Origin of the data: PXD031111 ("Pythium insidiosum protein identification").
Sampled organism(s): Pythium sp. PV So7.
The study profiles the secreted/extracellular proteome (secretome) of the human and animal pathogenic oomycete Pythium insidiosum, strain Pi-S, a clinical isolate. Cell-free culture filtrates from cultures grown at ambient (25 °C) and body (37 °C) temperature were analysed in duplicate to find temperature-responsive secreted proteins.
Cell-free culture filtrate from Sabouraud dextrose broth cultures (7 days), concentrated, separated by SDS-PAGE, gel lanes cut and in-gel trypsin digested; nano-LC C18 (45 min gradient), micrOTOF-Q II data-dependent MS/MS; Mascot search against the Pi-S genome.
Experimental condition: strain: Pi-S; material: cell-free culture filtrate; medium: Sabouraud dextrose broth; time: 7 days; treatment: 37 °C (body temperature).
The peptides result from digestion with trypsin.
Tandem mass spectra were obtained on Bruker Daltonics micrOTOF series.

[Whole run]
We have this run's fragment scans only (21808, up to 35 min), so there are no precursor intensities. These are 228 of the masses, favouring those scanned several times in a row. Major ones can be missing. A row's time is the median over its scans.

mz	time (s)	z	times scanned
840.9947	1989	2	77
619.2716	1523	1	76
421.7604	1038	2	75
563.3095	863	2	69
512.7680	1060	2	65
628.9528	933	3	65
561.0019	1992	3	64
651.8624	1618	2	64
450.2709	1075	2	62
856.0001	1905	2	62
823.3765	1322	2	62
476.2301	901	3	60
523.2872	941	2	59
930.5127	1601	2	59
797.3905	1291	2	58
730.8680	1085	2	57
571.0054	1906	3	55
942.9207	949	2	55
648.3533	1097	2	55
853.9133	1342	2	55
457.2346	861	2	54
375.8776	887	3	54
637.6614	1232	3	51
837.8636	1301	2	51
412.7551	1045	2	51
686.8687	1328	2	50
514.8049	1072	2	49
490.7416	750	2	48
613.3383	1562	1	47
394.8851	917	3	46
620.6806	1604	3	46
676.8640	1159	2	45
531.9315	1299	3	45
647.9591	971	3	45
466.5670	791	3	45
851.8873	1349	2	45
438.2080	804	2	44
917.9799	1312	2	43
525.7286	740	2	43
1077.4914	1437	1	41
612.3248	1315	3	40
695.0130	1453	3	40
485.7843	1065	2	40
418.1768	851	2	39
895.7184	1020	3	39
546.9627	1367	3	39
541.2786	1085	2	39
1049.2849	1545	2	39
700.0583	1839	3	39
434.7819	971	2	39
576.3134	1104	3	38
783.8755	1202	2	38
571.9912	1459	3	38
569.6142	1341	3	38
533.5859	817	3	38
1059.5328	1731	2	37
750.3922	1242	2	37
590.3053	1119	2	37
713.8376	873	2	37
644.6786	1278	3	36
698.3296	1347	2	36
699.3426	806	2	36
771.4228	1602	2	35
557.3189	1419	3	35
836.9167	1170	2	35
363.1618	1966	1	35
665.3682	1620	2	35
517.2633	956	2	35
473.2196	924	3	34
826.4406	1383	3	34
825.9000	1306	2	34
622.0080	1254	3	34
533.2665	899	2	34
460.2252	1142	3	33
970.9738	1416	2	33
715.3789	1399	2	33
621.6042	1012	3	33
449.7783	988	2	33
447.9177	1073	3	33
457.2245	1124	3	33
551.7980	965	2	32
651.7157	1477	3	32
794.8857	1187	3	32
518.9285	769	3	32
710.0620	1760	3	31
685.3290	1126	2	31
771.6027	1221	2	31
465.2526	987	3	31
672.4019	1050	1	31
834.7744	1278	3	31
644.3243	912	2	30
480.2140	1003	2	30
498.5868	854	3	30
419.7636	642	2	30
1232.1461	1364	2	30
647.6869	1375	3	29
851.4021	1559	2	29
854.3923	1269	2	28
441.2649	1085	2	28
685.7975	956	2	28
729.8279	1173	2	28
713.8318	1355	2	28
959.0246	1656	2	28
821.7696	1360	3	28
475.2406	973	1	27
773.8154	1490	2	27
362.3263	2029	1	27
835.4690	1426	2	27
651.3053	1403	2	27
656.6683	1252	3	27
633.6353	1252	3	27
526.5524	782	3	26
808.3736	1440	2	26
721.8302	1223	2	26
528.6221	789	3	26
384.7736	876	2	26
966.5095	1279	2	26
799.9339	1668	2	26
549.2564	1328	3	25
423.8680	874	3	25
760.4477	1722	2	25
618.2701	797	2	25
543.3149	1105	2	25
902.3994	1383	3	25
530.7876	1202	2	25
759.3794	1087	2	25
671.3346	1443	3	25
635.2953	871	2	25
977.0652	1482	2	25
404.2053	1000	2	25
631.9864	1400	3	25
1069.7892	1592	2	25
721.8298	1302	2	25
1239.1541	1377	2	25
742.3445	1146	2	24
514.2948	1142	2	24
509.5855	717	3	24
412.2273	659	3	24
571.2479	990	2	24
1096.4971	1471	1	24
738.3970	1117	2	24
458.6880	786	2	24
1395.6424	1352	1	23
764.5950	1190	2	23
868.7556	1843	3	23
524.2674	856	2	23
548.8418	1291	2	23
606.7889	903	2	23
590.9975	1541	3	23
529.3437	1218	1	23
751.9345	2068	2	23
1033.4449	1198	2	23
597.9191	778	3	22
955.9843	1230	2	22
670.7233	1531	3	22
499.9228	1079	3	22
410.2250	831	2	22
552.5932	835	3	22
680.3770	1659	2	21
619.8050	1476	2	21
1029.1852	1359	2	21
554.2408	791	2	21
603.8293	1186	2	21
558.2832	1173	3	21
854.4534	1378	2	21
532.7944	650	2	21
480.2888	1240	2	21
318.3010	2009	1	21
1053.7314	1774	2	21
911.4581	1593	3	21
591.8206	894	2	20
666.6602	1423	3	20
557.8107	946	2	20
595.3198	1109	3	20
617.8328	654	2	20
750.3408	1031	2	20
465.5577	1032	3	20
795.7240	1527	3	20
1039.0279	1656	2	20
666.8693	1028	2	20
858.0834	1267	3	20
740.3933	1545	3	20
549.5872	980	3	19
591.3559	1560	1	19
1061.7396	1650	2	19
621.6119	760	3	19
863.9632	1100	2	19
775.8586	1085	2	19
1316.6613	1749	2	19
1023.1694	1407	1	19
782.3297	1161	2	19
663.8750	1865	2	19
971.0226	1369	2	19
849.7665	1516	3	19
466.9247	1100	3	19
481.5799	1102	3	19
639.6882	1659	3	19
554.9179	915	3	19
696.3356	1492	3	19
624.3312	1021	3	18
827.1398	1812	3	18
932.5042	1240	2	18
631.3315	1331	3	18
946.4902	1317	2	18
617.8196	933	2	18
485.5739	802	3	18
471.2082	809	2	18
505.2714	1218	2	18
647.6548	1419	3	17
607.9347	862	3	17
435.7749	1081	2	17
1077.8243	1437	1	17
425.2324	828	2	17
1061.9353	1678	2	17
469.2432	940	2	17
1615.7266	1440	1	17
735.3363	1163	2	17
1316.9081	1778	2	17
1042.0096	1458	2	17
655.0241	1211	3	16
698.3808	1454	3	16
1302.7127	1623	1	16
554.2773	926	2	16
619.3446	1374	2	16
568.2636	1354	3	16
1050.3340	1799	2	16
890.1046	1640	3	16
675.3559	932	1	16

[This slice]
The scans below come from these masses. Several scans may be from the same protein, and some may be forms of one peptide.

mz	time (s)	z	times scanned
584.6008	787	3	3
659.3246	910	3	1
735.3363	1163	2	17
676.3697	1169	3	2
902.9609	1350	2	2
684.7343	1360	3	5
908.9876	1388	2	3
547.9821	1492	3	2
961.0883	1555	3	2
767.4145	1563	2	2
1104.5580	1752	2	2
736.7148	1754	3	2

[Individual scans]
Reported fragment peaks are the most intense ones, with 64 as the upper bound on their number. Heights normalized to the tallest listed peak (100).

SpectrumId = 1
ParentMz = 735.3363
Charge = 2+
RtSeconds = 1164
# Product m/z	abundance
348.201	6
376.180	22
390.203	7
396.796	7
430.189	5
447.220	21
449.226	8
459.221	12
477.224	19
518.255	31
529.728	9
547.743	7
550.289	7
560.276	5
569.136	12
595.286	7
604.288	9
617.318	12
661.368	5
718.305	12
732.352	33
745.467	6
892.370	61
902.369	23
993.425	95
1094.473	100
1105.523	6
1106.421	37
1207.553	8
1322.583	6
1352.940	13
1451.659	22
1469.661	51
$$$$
Sequence: FEISLPWECCDK (50%)
Protein: Apple domain-containing protein (P43SY_011429, A0AAD5LRF8, Pythium insidiosum), if the peptide is right
Matched peaks: {"b3": 390.203, "b4-H2O": 459.221, "y8": 993.425, "b9": 1105.523, "y11": 1322.583}

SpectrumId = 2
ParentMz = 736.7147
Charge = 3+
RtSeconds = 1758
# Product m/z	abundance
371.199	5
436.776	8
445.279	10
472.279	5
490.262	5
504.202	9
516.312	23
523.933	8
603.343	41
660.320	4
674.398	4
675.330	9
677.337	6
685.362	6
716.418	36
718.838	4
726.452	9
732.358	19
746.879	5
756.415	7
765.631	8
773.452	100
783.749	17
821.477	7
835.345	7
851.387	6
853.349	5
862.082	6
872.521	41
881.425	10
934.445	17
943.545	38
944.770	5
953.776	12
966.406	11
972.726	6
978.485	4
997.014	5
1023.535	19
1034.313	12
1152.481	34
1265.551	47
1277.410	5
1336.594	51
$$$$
Sequence: SGETEDSFIADLAVGLSAGQIK (90%)
Protein: phosphopyruvate hydratase (P43SY_002025, A0AAD5Q813, Pythium insidiosum)
Matched peaks: {"y4": 445.279, "y10^2": 472.279, "b5": 504.202, "y5": 516.312, "y6": 603.343, "y7": 716.418, "y8-NH3": 756.415, "y8": 773.452, "y9": 872.521, "y10": 943.545, "b9": 966.406, "y20-H2O^2": 1023.535, "b11": 1152.481, "b12": 1265.551, "b13": 1336.594}

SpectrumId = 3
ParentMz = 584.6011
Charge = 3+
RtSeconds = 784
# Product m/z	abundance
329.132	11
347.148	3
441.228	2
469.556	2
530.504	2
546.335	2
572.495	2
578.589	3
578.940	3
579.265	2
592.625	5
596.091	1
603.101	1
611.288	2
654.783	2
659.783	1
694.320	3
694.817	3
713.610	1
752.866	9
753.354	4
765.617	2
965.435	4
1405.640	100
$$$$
Sequence: C(cam)SVPSAGQC(cam)GSDKDGVK (90%)
Protein: Apple domain-containing protein (P43SY_011429, A0AAD5LRF8, Pythium insidiosum)
Matched peaks: {"b3-H2O": 329.132, "y5": 546.335, "p-H2O^3": 578.589, "y12^2": 611.288, "y13^2": 654.783, "y14-H2O^2": 694.320, "y14-NH3^2": 694.817, "y15^2": 752.866, "y9": 965.435, "y14": 1405.640}

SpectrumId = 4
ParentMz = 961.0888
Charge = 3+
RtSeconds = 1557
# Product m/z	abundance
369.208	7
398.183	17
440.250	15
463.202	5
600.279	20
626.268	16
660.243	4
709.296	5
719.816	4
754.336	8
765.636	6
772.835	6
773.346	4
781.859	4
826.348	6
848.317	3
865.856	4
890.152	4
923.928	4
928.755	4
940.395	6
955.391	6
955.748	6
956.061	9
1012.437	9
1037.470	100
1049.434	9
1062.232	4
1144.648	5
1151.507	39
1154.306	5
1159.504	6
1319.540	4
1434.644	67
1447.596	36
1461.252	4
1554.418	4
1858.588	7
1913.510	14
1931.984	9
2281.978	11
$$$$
Sequence: TGPLGC(pam)PEGEFC(cam)QPWNPWQYQC(cam)R (55%)
Protein: Apple domain-containing protein (P43SY_011429, A0AAD5LRF8, Pythium insidiosum), if the peptide is right
Matched peaks: {"b4": 369.208, "int PWN": 398.183, "y3": 463.202, "b6": 600.279, "y4": 626.268, "y10-NH3^2": 709.296, "y5": 754.336, "y11-NH3^2": 773.346, "y11^2": 781.859, "y6": 940.395, "p-NH3^3": 955.391, "b10": 1012.437, "y7": 1037.470, "y8": 1151.507, "b11": 1159.504, "b12": 1319.540, "y10": 1434.644, "b13": 1447.596, "y17": 2281.978}

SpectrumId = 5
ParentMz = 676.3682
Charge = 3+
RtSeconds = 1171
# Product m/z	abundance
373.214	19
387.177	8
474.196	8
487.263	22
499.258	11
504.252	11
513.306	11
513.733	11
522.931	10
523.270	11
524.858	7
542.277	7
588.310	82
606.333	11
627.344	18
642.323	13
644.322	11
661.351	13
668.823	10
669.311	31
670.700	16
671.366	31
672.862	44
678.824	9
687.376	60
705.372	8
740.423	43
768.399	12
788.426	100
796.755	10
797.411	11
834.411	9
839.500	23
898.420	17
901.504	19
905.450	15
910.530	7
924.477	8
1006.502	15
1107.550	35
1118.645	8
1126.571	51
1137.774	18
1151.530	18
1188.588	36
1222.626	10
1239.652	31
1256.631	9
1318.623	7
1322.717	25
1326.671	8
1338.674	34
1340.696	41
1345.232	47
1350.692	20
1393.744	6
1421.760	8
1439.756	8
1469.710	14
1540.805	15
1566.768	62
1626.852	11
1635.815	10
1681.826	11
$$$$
Sequence: VGKDVQIVGDDLTVTNPTR (99%)
Protein: phosphopyruvate hydratase (P43SY_002025, A0AAD5Q813, Pythium insidiosum)
Matched peaks: {"y3": 373.214, "y4": 487.263, "y5": 588.310, "b6": 627.344, "y12^2": 644.322, "p-NH3^3": 670.700, "y6": 687.376, "b7": 740.423, "y7": 788.426, "b8": 839.500, "y8": 901.504, "b11": 1126.571, "y11": 1188.588, "b12-NH3": 1222.626, "b12": 1239.652, "b13-H2O": 1322.717, "b13": 1340.696, "b14-H2O": 1421.760, "b14": 1439.756, "b15": 1540.805}

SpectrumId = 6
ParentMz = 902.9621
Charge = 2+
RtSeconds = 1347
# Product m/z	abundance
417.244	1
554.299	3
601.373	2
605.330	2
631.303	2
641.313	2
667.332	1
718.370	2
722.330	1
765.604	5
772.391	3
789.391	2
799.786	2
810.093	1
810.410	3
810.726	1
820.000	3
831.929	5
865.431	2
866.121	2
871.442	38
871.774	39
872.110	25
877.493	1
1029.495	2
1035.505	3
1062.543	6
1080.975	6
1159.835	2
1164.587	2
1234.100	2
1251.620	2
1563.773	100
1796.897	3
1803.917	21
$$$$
Sequence: AAVPSGASTGEFEALELR (90%)
Protein: phosphopyruvate hydratase (P43SY_002025, A0AAD5Q813, Pythium insidiosum)
Matched peaks: {"y3": 417.244, "b7": 554.299, "y5": 601.373, "b8": 641.313, "y16^2": 831.929, "y7": 877.493, "y10": 1164.587, "y11": 1251.620, "y15": 1563.773}

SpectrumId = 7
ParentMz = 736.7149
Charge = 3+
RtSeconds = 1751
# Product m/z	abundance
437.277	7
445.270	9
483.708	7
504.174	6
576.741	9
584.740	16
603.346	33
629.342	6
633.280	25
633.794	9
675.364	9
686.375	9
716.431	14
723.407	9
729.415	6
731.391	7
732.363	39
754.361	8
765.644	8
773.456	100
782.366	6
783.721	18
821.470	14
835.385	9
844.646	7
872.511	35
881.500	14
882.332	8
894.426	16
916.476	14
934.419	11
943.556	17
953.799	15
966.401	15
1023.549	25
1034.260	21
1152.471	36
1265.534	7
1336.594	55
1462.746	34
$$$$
Same precursor as scan 2 and at about the same time. The peaks in common include that scan's b12, b13, y4, y6, y7, y8, y9 and y10.
Sequence: SGETEDSFIADLAVGLSAGQIK (90%)
Protein: phosphopyruvate hydratase (P43SY_002025, A0AAD5Q813, Pythium insidiosum)
Matched peaks: {"y4": 445.270, "y6": 603.346, "y7": 716.431, "y8": 773.456, "y9": 872.511, "y10": 943.556, "b9": 966.401, "b11": 1152.471, "b12": 1265.534, "b13": 1336.594}

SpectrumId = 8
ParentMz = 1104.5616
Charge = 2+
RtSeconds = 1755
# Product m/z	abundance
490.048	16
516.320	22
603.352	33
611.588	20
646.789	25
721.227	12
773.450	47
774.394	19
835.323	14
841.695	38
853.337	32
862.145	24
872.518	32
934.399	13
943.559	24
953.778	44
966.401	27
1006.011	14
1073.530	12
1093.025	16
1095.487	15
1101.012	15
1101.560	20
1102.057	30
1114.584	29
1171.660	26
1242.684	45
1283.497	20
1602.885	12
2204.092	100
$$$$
The same neutral mass as scan 2, at another charge and at about the same time. Shared peaks include that scan's b9, y5, y6, y8, y9 and y10.
Sequence: SGETEDSFIADLAVGLSAGQIK (90%)
Protein: phosphopyruvate hydratase (P43SY_002025, A0AAD5Q813, Pythium insidiosum)
Matched peaks: {"y5": 516.320, "y6": 603.352, "y8": 773.450, "b8-H2O": 835.323, "b8": 853.337, "y9": 872.518, "y10": 943.559, "b9": 966.401, "y12": 1171.660, "y13": 1242.684}

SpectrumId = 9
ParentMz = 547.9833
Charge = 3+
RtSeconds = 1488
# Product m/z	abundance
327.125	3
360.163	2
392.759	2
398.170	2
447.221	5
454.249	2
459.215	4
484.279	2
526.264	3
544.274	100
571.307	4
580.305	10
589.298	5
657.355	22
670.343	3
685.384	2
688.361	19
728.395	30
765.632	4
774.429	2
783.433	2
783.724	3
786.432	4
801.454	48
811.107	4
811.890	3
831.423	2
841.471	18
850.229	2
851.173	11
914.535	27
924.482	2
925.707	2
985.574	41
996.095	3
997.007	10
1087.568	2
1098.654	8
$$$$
Sequence: unidentified

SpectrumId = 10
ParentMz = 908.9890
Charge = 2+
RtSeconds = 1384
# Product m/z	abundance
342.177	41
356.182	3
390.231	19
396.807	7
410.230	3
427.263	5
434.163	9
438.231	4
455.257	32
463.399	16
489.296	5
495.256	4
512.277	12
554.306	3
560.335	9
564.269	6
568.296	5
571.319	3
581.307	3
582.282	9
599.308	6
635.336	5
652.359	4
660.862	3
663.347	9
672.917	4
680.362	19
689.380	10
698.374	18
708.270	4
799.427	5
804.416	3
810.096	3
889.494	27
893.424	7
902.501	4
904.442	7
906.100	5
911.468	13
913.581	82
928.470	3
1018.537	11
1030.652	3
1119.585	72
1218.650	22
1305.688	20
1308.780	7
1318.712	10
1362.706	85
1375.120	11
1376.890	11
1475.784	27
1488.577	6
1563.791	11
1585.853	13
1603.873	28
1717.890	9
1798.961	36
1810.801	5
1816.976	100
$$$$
Sequence: VNQIGSVTESIEAVTAAK (99%)
Protein: phosphopyruvate hydratase (P43SY_002025, A0AAD5Q813, Pythium insidiosum)
Matched peaks: {"b3": 342.177, "y4": 390.231, "a4": 427.263, "b4-NH3": 438.231, "b4": 455.257, "y5": 489.296, "b5-NH3": 495.256, "b5": 512.277, "y6": 560.335, "a6": 571.319, "b6-H2O": 581.307, "b6-NH3": 582.282, "b6": 599.308, "b7-H2O": 680.362, "y7": 689.380, "b7": 698.374, "b8": 799.427, "y9": 889.494, "b9": 928.470, "y10": 1018.537, "y11": 1119.585, "y12": 1218.650, "y13": 1305.688, "y14": 1362.706, "y15": 1475.784, "y16-H2O": 1585.853, "y16": 1603.873, "y17": 1717.890}

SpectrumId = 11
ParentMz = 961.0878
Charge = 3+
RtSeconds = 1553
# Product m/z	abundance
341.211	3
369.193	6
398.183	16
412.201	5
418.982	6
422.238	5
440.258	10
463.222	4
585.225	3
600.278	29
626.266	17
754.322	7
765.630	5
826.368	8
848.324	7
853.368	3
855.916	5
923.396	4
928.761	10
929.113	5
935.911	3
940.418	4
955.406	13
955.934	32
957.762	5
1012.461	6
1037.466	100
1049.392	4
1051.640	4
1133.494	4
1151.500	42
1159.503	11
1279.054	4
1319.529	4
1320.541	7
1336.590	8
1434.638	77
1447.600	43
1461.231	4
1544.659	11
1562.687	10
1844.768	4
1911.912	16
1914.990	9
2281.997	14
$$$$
Sequence: TGPLGC(pam)PEGEFC(cam)QPWNPWQYQC(cam)R (40%)
Protein: Apple domain-containing protein (P43SY_011429, A0AAD5LRF8, Pythium insidiosum), if the peptide is right
Matched peaks: {"int PWN": 398.183, "b6": 600.278, "y4": 626.266, "y5": 754.322, "b8": 826.368, "y12-NH3^2": 853.368, "y6-NH3": 923.396, "y6": 940.418, "p-NH3^3": 955.406, "y7": 1037.466, "y8": 1151.500, "b11": 1159.503, "b12": 1319.529, "y9-NH3": 1320.541, "y10": 1434.638, "b13": 1447.600, "b14": 1544.659, "y11": 1562.687, "b16": 1844.768, "y17": 2281.997}

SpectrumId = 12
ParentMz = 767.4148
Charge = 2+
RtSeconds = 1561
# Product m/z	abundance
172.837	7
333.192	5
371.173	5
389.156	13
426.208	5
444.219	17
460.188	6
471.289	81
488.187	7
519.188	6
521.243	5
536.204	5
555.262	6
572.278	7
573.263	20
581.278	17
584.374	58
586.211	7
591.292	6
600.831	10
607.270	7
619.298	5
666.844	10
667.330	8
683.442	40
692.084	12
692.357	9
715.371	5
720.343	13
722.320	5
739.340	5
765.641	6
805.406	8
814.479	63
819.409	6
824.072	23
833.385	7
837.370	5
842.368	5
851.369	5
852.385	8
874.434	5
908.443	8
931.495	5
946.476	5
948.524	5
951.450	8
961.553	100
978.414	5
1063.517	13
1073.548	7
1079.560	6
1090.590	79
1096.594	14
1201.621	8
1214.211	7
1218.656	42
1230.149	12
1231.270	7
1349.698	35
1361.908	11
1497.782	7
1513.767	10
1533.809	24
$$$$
Sequence: LAMQEFMVLPVGAK (99%)
Protein: phosphopyruvate hydratase (P43SY_002025, A0AAD5Q813, Pythium insidiosum)
Matched peaks: {"b4-H2O": 426.208, "b4": 444.219, "y5": 471.289, "b5-H2O": 555.262, "b5": 573.263, "y6": 584.374, "y11-H2O^2": 600.831, "y12-NH3^2": 666.844, "y7": 683.442, "b6": 720.343, "y8": 814.479, "b7-H2O": 833.385, "b7": 851.369, "y9": 961.553, "b9": 1063.517, "y10-NH3": 1073.548, "y10": 1090.590, "y11-NH3": 1201.621, "y11": 1218.656, "y12": 1349.698, "p": 1533.809}

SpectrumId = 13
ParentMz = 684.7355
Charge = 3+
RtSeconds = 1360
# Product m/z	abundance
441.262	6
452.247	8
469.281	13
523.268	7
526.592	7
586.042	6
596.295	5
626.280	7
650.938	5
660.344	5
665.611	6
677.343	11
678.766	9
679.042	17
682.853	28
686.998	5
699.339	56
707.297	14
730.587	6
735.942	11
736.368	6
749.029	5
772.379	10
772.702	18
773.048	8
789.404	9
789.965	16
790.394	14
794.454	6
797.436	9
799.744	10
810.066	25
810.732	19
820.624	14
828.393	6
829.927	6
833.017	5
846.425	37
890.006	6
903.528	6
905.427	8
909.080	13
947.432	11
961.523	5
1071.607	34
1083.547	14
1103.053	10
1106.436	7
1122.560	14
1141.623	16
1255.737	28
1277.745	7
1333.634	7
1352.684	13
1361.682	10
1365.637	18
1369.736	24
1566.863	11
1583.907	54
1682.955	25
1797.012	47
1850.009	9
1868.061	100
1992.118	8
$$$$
Sequence: AIANVNTIIAPALIGKDETK (90%)
Protein: phosphopyruvate hydratase (P43SY_002025, A0AAD5Q813, Pythium insidiosum)
Matched peaks: {"b5-NH3": 452.247, "b5": 469.281, "y6": 677.343, "p-NH3^3": 679.042, "b8": 797.436, "y17-H2O^2": 890.006, "y8": 903.528, "y10": 1071.607, "y12": 1255.737, "y15-NH3": 1566.863, "y15": 1583.907, "y16": 1682.955, "y17": 1797.012, "y18-H2O": 1850.009, "y18": 1868.061}

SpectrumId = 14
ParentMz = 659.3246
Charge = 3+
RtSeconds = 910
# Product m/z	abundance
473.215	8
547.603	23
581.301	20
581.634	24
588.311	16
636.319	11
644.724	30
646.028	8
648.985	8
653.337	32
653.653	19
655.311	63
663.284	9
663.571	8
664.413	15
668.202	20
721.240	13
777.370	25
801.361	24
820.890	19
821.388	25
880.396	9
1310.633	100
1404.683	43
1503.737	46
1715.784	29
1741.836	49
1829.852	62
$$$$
Sequence: AYTHVNDNPGRPAC(cam)YLK (85%)
Protein: Apple domain-containing protein (P43SY_011429, A0AAD5LRF8, Pythium insidiosum)
Matched peaks: {"b4": 473.215, "y14^3": 547.603, "y10^2": 588.311, "p-NH3^3": 653.653, "b7": 801.361, "y14^2": 820.890, "y14^2 iso1": 821.388, "y12": 1404.683, "y13": 1503.737, "y15": 1741.836, "b16": 1829.852}

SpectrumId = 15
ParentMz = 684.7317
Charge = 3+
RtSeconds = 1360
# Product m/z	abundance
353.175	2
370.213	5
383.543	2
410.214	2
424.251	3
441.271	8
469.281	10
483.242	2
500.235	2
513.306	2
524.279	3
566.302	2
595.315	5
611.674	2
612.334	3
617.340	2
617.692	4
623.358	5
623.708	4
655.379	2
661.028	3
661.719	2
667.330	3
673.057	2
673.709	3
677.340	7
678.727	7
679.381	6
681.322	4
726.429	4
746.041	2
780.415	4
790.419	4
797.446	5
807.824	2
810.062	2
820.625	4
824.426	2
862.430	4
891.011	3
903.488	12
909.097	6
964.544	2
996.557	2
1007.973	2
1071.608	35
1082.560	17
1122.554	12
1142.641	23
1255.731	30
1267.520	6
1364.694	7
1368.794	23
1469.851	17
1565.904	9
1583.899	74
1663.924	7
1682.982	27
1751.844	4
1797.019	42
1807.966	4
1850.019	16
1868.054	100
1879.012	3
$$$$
The same precursor as scan 13 and at about the same time. Shared peaks include that scan's b8, y6, y10, y12, y15, y16, y17 and y18.
Sequence: AIANVNTIIAPALIGKDETK (99%)
Protein: phosphopyruvate hydratase (P43SY_002025, A0AAD5Q813, Pythium insidiosum)
Matched peaks: {"b4-NH3": 353.175, "b4": 370.213, "b5": 469.281, "b6-NH3": 566.302, "y18^3": 623.358, "b7-NH3": 667.330, "y6": 677.340, "p-H2O^3": 678.727, "y14-H2O^2": 726.429, "b8-NH3": 780.415, "y7": 790.419, "b8": 797.446, "b10-NH3": 964.544, "y10": 1071.608, "y11": 1142.641, "y12": 1255.731, "y13": 1368.794, "y14": 1469.851, "y15-H2O": 1565.904, "y15": 1583.899, "y16": 1682.982, "y17": 1797.019, "y18-H2O": 1850.019, "y18": 1868.054}

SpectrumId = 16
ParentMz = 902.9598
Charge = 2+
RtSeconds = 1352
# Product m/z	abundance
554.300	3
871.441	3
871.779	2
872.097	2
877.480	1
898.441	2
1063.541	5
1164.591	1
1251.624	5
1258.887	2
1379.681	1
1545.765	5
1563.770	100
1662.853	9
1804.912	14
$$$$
Same precursor as scan 6 and at about the same time. The peaks in common include scan 6's b7, y7, y10, y11 and y15.
Sequence: AAVPSGASTGEFEALELR (90%)
Protein: phosphopyruvate hydratase (P43SY_002025, A0AAD5Q813, Pythium insidiosum)
Matched peaks: {"b7": 554.300, "y7": 877.480, "y9": 1063.541, "y10": 1164.591, "y11": 1251.624, "y13": 1379.681, "y15-H2O": 1545.765, "y15": 1563.770, "p": 1804.912}

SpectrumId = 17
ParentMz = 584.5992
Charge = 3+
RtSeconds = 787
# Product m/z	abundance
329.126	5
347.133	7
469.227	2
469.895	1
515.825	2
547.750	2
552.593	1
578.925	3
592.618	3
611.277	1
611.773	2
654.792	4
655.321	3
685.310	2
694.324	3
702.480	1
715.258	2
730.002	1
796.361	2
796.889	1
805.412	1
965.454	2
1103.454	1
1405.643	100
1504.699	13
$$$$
Same precursor as scan 3 and at about the same time. Recurring here: that scan's y9, y12^2, y13^2 and y14.
Sequence: C(cam)SVPSAGQC(cam)GSDKDGVK (90%)
Protein: Apple domain-containing protein (P43SY_011429, A0AAD5LRF8, Pythium insidiosum)
Matched peaks: {"b3-H2O": 329.126, "b3": 347.133, "p-NH3^3": 578.925, "y12^2": 611.277, "y13^2": 654.792, "y14-H2O^2": 694.324, "y16^2": 796.361, "y8": 805.412, "y9": 965.454, "y14": 1405.643, "y15": 1504.699}

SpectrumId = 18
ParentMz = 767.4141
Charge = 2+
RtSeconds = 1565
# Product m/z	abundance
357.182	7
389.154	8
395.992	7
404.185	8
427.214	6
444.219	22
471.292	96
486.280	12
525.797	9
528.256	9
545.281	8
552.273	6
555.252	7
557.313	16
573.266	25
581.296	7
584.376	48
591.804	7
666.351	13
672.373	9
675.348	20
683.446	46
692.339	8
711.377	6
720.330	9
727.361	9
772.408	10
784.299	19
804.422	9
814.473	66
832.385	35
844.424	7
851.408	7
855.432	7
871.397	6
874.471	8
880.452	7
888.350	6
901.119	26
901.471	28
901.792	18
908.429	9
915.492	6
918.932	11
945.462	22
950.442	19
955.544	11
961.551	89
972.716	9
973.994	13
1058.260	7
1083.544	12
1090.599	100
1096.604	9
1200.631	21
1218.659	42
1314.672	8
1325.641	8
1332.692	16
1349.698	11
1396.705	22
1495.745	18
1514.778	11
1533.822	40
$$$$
The same precursor as scan 12 and at about the same time. Shared peaks include that scan's y5, y6, y7, y8, y9, y10, y11 and y12.
Sequence: LAMQEFMVLPVGAK (99%)
Protein: phosphopyruvate hydratase (P43SY_002025, A0AAD5Q813, Pythium insidiosum)
Matched peaks: {"b4": 444.219, "y5": 471.292, "b5-H2O": 555.252, "b5": 573.266, "y6": 584.376, "y12-H2O^2": 666.351, "y12^2": 675.348, "y7": 683.446, "a6": 692.339, "b6": 720.330, "y8": 814.473, "b8": 950.442, "y9": 961.551, "y10": 1090.599, "y11-H2O": 1200.631, "y11": 1218.659, "y12-NH3": 1332.692, "y12": 1349.698, "p": 1533.822}

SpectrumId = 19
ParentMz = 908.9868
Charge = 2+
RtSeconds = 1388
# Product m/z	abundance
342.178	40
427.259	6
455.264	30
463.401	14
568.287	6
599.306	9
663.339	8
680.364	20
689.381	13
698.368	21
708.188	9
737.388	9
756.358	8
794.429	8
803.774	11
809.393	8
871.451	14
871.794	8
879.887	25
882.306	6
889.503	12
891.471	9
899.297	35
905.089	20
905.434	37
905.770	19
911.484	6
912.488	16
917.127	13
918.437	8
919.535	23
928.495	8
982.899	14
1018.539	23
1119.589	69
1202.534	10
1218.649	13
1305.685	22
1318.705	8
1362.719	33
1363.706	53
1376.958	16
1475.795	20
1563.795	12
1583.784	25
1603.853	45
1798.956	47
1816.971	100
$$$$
Same precursor as scan 10 and at about the same time. Shared peaks include that scan's y9, y10, y11, y12, y13, y14, y15 and y16.
Sequence: VNQIGSVTESIEAVTAAK (99%)
Protein: phosphopyruvate hydratase (P43SY_002025, A0AAD5Q813, Pythium insidiosum)
Matched peaks: {"b3": 342.178, "b4": 455.264, "b6": 599.306, "b7-H2O": 680.364, "y7": 689.381, "y9": 889.503, "y10": 1018.539, "y11": 1119.589, "y12": 1218.649, "y13": 1305.685, "y14": 1362.719, "y15": 1475.795, "y16": 1603.853, "p": 1816.971}

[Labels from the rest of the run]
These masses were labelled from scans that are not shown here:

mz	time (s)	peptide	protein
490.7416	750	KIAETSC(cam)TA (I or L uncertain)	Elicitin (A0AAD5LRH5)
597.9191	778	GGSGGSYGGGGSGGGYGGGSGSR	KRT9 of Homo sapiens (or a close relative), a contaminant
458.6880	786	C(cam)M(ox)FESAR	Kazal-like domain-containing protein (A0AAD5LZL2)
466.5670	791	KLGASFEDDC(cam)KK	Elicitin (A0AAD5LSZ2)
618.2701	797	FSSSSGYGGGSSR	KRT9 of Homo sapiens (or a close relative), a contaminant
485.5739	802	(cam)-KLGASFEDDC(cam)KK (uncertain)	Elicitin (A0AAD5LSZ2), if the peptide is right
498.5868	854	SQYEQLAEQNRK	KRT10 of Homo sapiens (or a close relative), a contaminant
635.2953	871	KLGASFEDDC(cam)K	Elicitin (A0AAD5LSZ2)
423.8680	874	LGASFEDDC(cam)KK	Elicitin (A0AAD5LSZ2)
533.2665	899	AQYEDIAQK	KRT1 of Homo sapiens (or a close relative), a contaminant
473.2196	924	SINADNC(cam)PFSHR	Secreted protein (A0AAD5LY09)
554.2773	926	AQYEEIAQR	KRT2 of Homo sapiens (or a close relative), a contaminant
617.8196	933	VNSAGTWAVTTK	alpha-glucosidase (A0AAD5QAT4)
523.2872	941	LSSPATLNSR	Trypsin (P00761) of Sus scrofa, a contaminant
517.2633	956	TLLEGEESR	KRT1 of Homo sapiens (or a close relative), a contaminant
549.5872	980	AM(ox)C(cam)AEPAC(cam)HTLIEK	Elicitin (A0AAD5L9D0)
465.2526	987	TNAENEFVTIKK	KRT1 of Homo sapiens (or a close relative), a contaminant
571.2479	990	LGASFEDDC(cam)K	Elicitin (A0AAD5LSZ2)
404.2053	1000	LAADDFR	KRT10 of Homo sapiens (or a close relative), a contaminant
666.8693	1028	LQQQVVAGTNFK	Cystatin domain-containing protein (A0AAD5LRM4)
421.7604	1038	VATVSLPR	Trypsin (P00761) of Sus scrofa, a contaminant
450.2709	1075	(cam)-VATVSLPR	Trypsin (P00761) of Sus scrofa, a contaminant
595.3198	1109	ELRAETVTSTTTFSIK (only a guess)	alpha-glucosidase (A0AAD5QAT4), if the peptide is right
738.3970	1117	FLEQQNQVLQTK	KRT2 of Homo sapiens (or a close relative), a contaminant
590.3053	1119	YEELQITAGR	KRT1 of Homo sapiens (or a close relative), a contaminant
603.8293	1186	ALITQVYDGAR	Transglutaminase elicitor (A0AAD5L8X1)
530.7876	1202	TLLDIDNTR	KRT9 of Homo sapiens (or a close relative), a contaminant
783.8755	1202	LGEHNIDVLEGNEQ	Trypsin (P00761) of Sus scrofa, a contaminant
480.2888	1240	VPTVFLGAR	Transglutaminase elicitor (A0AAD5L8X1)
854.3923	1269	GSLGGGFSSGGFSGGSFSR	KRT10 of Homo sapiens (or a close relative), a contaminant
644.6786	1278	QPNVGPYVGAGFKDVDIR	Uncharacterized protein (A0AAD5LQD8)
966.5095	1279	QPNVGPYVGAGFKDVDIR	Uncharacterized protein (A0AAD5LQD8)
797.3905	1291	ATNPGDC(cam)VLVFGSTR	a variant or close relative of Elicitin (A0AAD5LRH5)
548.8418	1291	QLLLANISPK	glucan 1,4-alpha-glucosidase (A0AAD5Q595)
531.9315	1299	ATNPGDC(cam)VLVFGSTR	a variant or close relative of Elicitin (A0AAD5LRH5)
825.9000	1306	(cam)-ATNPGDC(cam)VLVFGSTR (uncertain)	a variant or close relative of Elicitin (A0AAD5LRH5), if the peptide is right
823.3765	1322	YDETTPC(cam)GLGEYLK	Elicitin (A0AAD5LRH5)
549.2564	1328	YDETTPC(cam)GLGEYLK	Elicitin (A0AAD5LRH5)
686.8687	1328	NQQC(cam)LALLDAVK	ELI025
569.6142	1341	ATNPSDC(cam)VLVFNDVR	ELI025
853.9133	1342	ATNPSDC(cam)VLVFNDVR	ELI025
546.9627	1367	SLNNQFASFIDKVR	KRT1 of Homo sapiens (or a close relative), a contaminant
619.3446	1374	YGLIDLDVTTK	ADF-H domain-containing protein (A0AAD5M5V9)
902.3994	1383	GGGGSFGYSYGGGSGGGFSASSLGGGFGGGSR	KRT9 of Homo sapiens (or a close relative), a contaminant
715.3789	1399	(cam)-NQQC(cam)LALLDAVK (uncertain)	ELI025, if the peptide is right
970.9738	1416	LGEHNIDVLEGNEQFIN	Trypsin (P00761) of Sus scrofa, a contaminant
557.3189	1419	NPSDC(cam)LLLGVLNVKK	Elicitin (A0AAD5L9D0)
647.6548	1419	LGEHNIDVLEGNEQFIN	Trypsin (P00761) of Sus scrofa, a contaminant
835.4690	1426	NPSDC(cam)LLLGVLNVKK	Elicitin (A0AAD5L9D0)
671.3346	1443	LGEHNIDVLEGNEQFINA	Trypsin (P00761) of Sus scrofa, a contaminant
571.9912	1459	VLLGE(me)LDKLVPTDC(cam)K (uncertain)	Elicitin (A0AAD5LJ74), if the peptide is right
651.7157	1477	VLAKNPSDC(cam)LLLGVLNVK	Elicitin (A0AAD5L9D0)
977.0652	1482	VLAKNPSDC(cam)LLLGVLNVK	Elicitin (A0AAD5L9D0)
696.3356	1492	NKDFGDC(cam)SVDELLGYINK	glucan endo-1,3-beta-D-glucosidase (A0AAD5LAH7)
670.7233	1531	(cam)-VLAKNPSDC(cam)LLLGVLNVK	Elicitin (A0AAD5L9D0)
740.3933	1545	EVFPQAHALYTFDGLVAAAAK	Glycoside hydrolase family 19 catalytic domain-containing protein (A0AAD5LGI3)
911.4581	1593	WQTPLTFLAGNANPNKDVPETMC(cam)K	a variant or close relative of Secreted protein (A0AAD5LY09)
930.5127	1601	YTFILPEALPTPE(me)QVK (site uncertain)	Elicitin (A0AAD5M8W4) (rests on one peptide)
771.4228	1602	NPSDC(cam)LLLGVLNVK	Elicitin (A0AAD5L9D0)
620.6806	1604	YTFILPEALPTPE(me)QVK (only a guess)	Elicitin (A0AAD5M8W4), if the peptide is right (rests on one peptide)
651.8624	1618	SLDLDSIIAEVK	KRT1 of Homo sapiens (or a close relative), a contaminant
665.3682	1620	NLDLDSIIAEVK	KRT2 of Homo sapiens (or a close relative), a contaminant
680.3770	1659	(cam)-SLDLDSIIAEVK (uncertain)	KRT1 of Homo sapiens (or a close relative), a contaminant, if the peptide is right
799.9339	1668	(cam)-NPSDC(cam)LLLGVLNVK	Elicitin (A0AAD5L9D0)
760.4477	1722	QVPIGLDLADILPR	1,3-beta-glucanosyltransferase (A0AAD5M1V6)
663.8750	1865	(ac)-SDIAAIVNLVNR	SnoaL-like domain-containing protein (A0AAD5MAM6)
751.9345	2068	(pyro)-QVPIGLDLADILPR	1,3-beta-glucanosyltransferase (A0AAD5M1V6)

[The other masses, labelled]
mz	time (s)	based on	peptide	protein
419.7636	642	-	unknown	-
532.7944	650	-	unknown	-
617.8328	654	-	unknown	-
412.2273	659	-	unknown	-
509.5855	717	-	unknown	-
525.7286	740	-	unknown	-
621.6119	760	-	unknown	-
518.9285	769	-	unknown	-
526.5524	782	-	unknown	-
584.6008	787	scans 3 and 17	C(cam)SVPSAGQC(cam)GSDKDGVK	Apple domain-containing protein (A0AAD5LRF8)
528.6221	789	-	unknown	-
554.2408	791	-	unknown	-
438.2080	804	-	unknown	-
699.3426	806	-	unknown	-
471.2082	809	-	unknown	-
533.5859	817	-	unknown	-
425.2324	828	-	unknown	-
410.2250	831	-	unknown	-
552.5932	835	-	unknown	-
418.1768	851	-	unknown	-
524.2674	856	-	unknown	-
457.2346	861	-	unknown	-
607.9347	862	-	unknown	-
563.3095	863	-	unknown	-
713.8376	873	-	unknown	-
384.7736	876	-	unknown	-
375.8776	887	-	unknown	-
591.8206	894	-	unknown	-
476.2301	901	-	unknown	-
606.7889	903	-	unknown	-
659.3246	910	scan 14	AYTHVNDNPGRPAC(cam)YLK	Apple domain-containing protein (A0AAD5LRF8)
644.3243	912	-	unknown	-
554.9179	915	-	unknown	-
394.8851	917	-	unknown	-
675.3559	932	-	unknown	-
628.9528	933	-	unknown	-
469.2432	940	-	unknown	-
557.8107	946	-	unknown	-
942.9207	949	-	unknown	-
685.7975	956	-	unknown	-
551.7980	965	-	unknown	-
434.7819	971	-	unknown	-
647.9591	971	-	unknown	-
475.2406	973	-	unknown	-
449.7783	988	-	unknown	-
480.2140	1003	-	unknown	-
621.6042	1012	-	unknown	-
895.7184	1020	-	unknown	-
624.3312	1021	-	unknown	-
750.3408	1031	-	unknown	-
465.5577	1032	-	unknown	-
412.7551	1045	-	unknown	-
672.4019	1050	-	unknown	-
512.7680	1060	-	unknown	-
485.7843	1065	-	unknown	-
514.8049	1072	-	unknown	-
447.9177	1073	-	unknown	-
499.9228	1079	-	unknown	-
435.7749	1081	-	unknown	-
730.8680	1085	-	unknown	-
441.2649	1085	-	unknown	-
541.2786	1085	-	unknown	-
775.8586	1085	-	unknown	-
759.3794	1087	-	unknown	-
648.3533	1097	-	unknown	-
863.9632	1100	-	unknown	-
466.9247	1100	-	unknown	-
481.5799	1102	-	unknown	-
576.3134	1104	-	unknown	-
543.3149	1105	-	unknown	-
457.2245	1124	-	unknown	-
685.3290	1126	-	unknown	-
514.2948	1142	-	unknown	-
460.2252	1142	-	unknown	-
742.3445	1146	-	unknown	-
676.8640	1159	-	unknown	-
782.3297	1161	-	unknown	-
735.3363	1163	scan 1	FEISLPWECCDK (only a guess)	Apple domain-containing protein (A0AAD5LRF8), if the peptide is right
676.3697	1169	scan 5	VGKDVQIVGDDLTVTNPTR	phosphopyruvate hydratase (A0AAD5Q813)
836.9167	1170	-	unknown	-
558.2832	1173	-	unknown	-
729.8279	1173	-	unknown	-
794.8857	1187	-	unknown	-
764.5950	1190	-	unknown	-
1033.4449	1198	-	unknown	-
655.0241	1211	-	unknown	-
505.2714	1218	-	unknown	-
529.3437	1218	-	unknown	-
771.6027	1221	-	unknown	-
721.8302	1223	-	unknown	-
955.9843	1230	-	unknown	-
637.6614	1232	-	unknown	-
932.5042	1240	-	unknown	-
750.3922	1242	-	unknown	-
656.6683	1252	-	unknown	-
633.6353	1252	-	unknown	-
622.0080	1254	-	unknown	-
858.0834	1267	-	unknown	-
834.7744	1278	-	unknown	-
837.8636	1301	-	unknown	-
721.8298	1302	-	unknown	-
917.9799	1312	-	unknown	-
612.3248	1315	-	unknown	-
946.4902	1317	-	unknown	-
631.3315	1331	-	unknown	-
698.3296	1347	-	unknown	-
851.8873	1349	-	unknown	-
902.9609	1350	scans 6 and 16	AAVPSGASTGEFEALELR	phosphopyruvate hydratase (A0AAD5Q813)
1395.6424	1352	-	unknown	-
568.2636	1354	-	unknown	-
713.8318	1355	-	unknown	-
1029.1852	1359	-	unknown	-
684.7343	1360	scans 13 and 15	AIANVNTIIAPALIGKDETK	phosphopyruvate hydratase (A0AAD5Q813)
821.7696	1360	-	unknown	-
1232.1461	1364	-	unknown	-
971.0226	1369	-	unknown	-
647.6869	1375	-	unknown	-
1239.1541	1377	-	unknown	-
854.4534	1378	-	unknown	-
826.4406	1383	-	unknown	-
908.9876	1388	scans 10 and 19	VNQIGSVTESIEAVTAAK	phosphopyruvate hydratase (A0AAD5Q813)
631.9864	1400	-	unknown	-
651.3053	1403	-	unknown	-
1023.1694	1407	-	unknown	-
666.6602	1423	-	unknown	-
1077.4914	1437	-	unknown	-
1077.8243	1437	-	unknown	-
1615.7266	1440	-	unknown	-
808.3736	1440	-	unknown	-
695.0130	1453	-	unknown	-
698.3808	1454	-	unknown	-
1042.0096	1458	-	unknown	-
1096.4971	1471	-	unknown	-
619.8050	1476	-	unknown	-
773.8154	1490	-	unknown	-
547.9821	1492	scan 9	unknown	-
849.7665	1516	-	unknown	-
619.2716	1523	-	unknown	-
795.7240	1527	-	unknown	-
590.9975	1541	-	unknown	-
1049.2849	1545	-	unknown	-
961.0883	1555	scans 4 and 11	TGPLGC(pam)PEGEFC(cam)QPWNPWQYQC(cam)R (uncertain)	Apple domain-containing protein (A0AAD5LRF8), if the peptide is right
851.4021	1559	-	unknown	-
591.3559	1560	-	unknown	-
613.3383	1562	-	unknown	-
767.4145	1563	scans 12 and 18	LAMQEFMVLPVGAK	phosphopyruvate hydratase (A0AAD5Q813)
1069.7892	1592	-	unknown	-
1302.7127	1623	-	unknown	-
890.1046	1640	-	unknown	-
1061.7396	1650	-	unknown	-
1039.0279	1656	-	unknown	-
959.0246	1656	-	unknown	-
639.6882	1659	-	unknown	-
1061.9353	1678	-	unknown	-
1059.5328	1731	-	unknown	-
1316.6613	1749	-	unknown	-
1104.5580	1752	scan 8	SGETEDSFIADLAVGLSAGQIK	phosphopyruvate hydratase (A0AAD5Q813)
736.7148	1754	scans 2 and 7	SGETEDSFIADLAVGLSAGQIK	phosphopyruvate hydratase (A0AAD5Q813)
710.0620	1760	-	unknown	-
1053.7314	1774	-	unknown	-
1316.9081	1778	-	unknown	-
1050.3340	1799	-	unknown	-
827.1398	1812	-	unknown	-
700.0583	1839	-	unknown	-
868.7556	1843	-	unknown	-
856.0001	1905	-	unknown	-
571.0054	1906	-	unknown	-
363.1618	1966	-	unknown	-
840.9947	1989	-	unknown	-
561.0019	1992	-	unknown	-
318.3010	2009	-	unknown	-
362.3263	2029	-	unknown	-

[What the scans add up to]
- Scans 2, 5, 6, 7, 8, 10, 12, 13, 15, 16, 18 and 19: 6 peptides of phosphopyruvate hydratase (P43SY_002025, A0AAD5Q813, Pythium insidiosum). These scans cover residues 33-50, 64-83, 166-179, 322-340, 357-374 and 386-407 of its 453 residues.
- Scans 3, 14 and 17: 2 peptides of Apple domain-containing protein (P43SY_011429, A0AAD5LRF8, Pythium insidiosum). These scans cover residues 230-246 and 426-442 of its 460 residues. Scans 1, 4 and 11 may belong here too.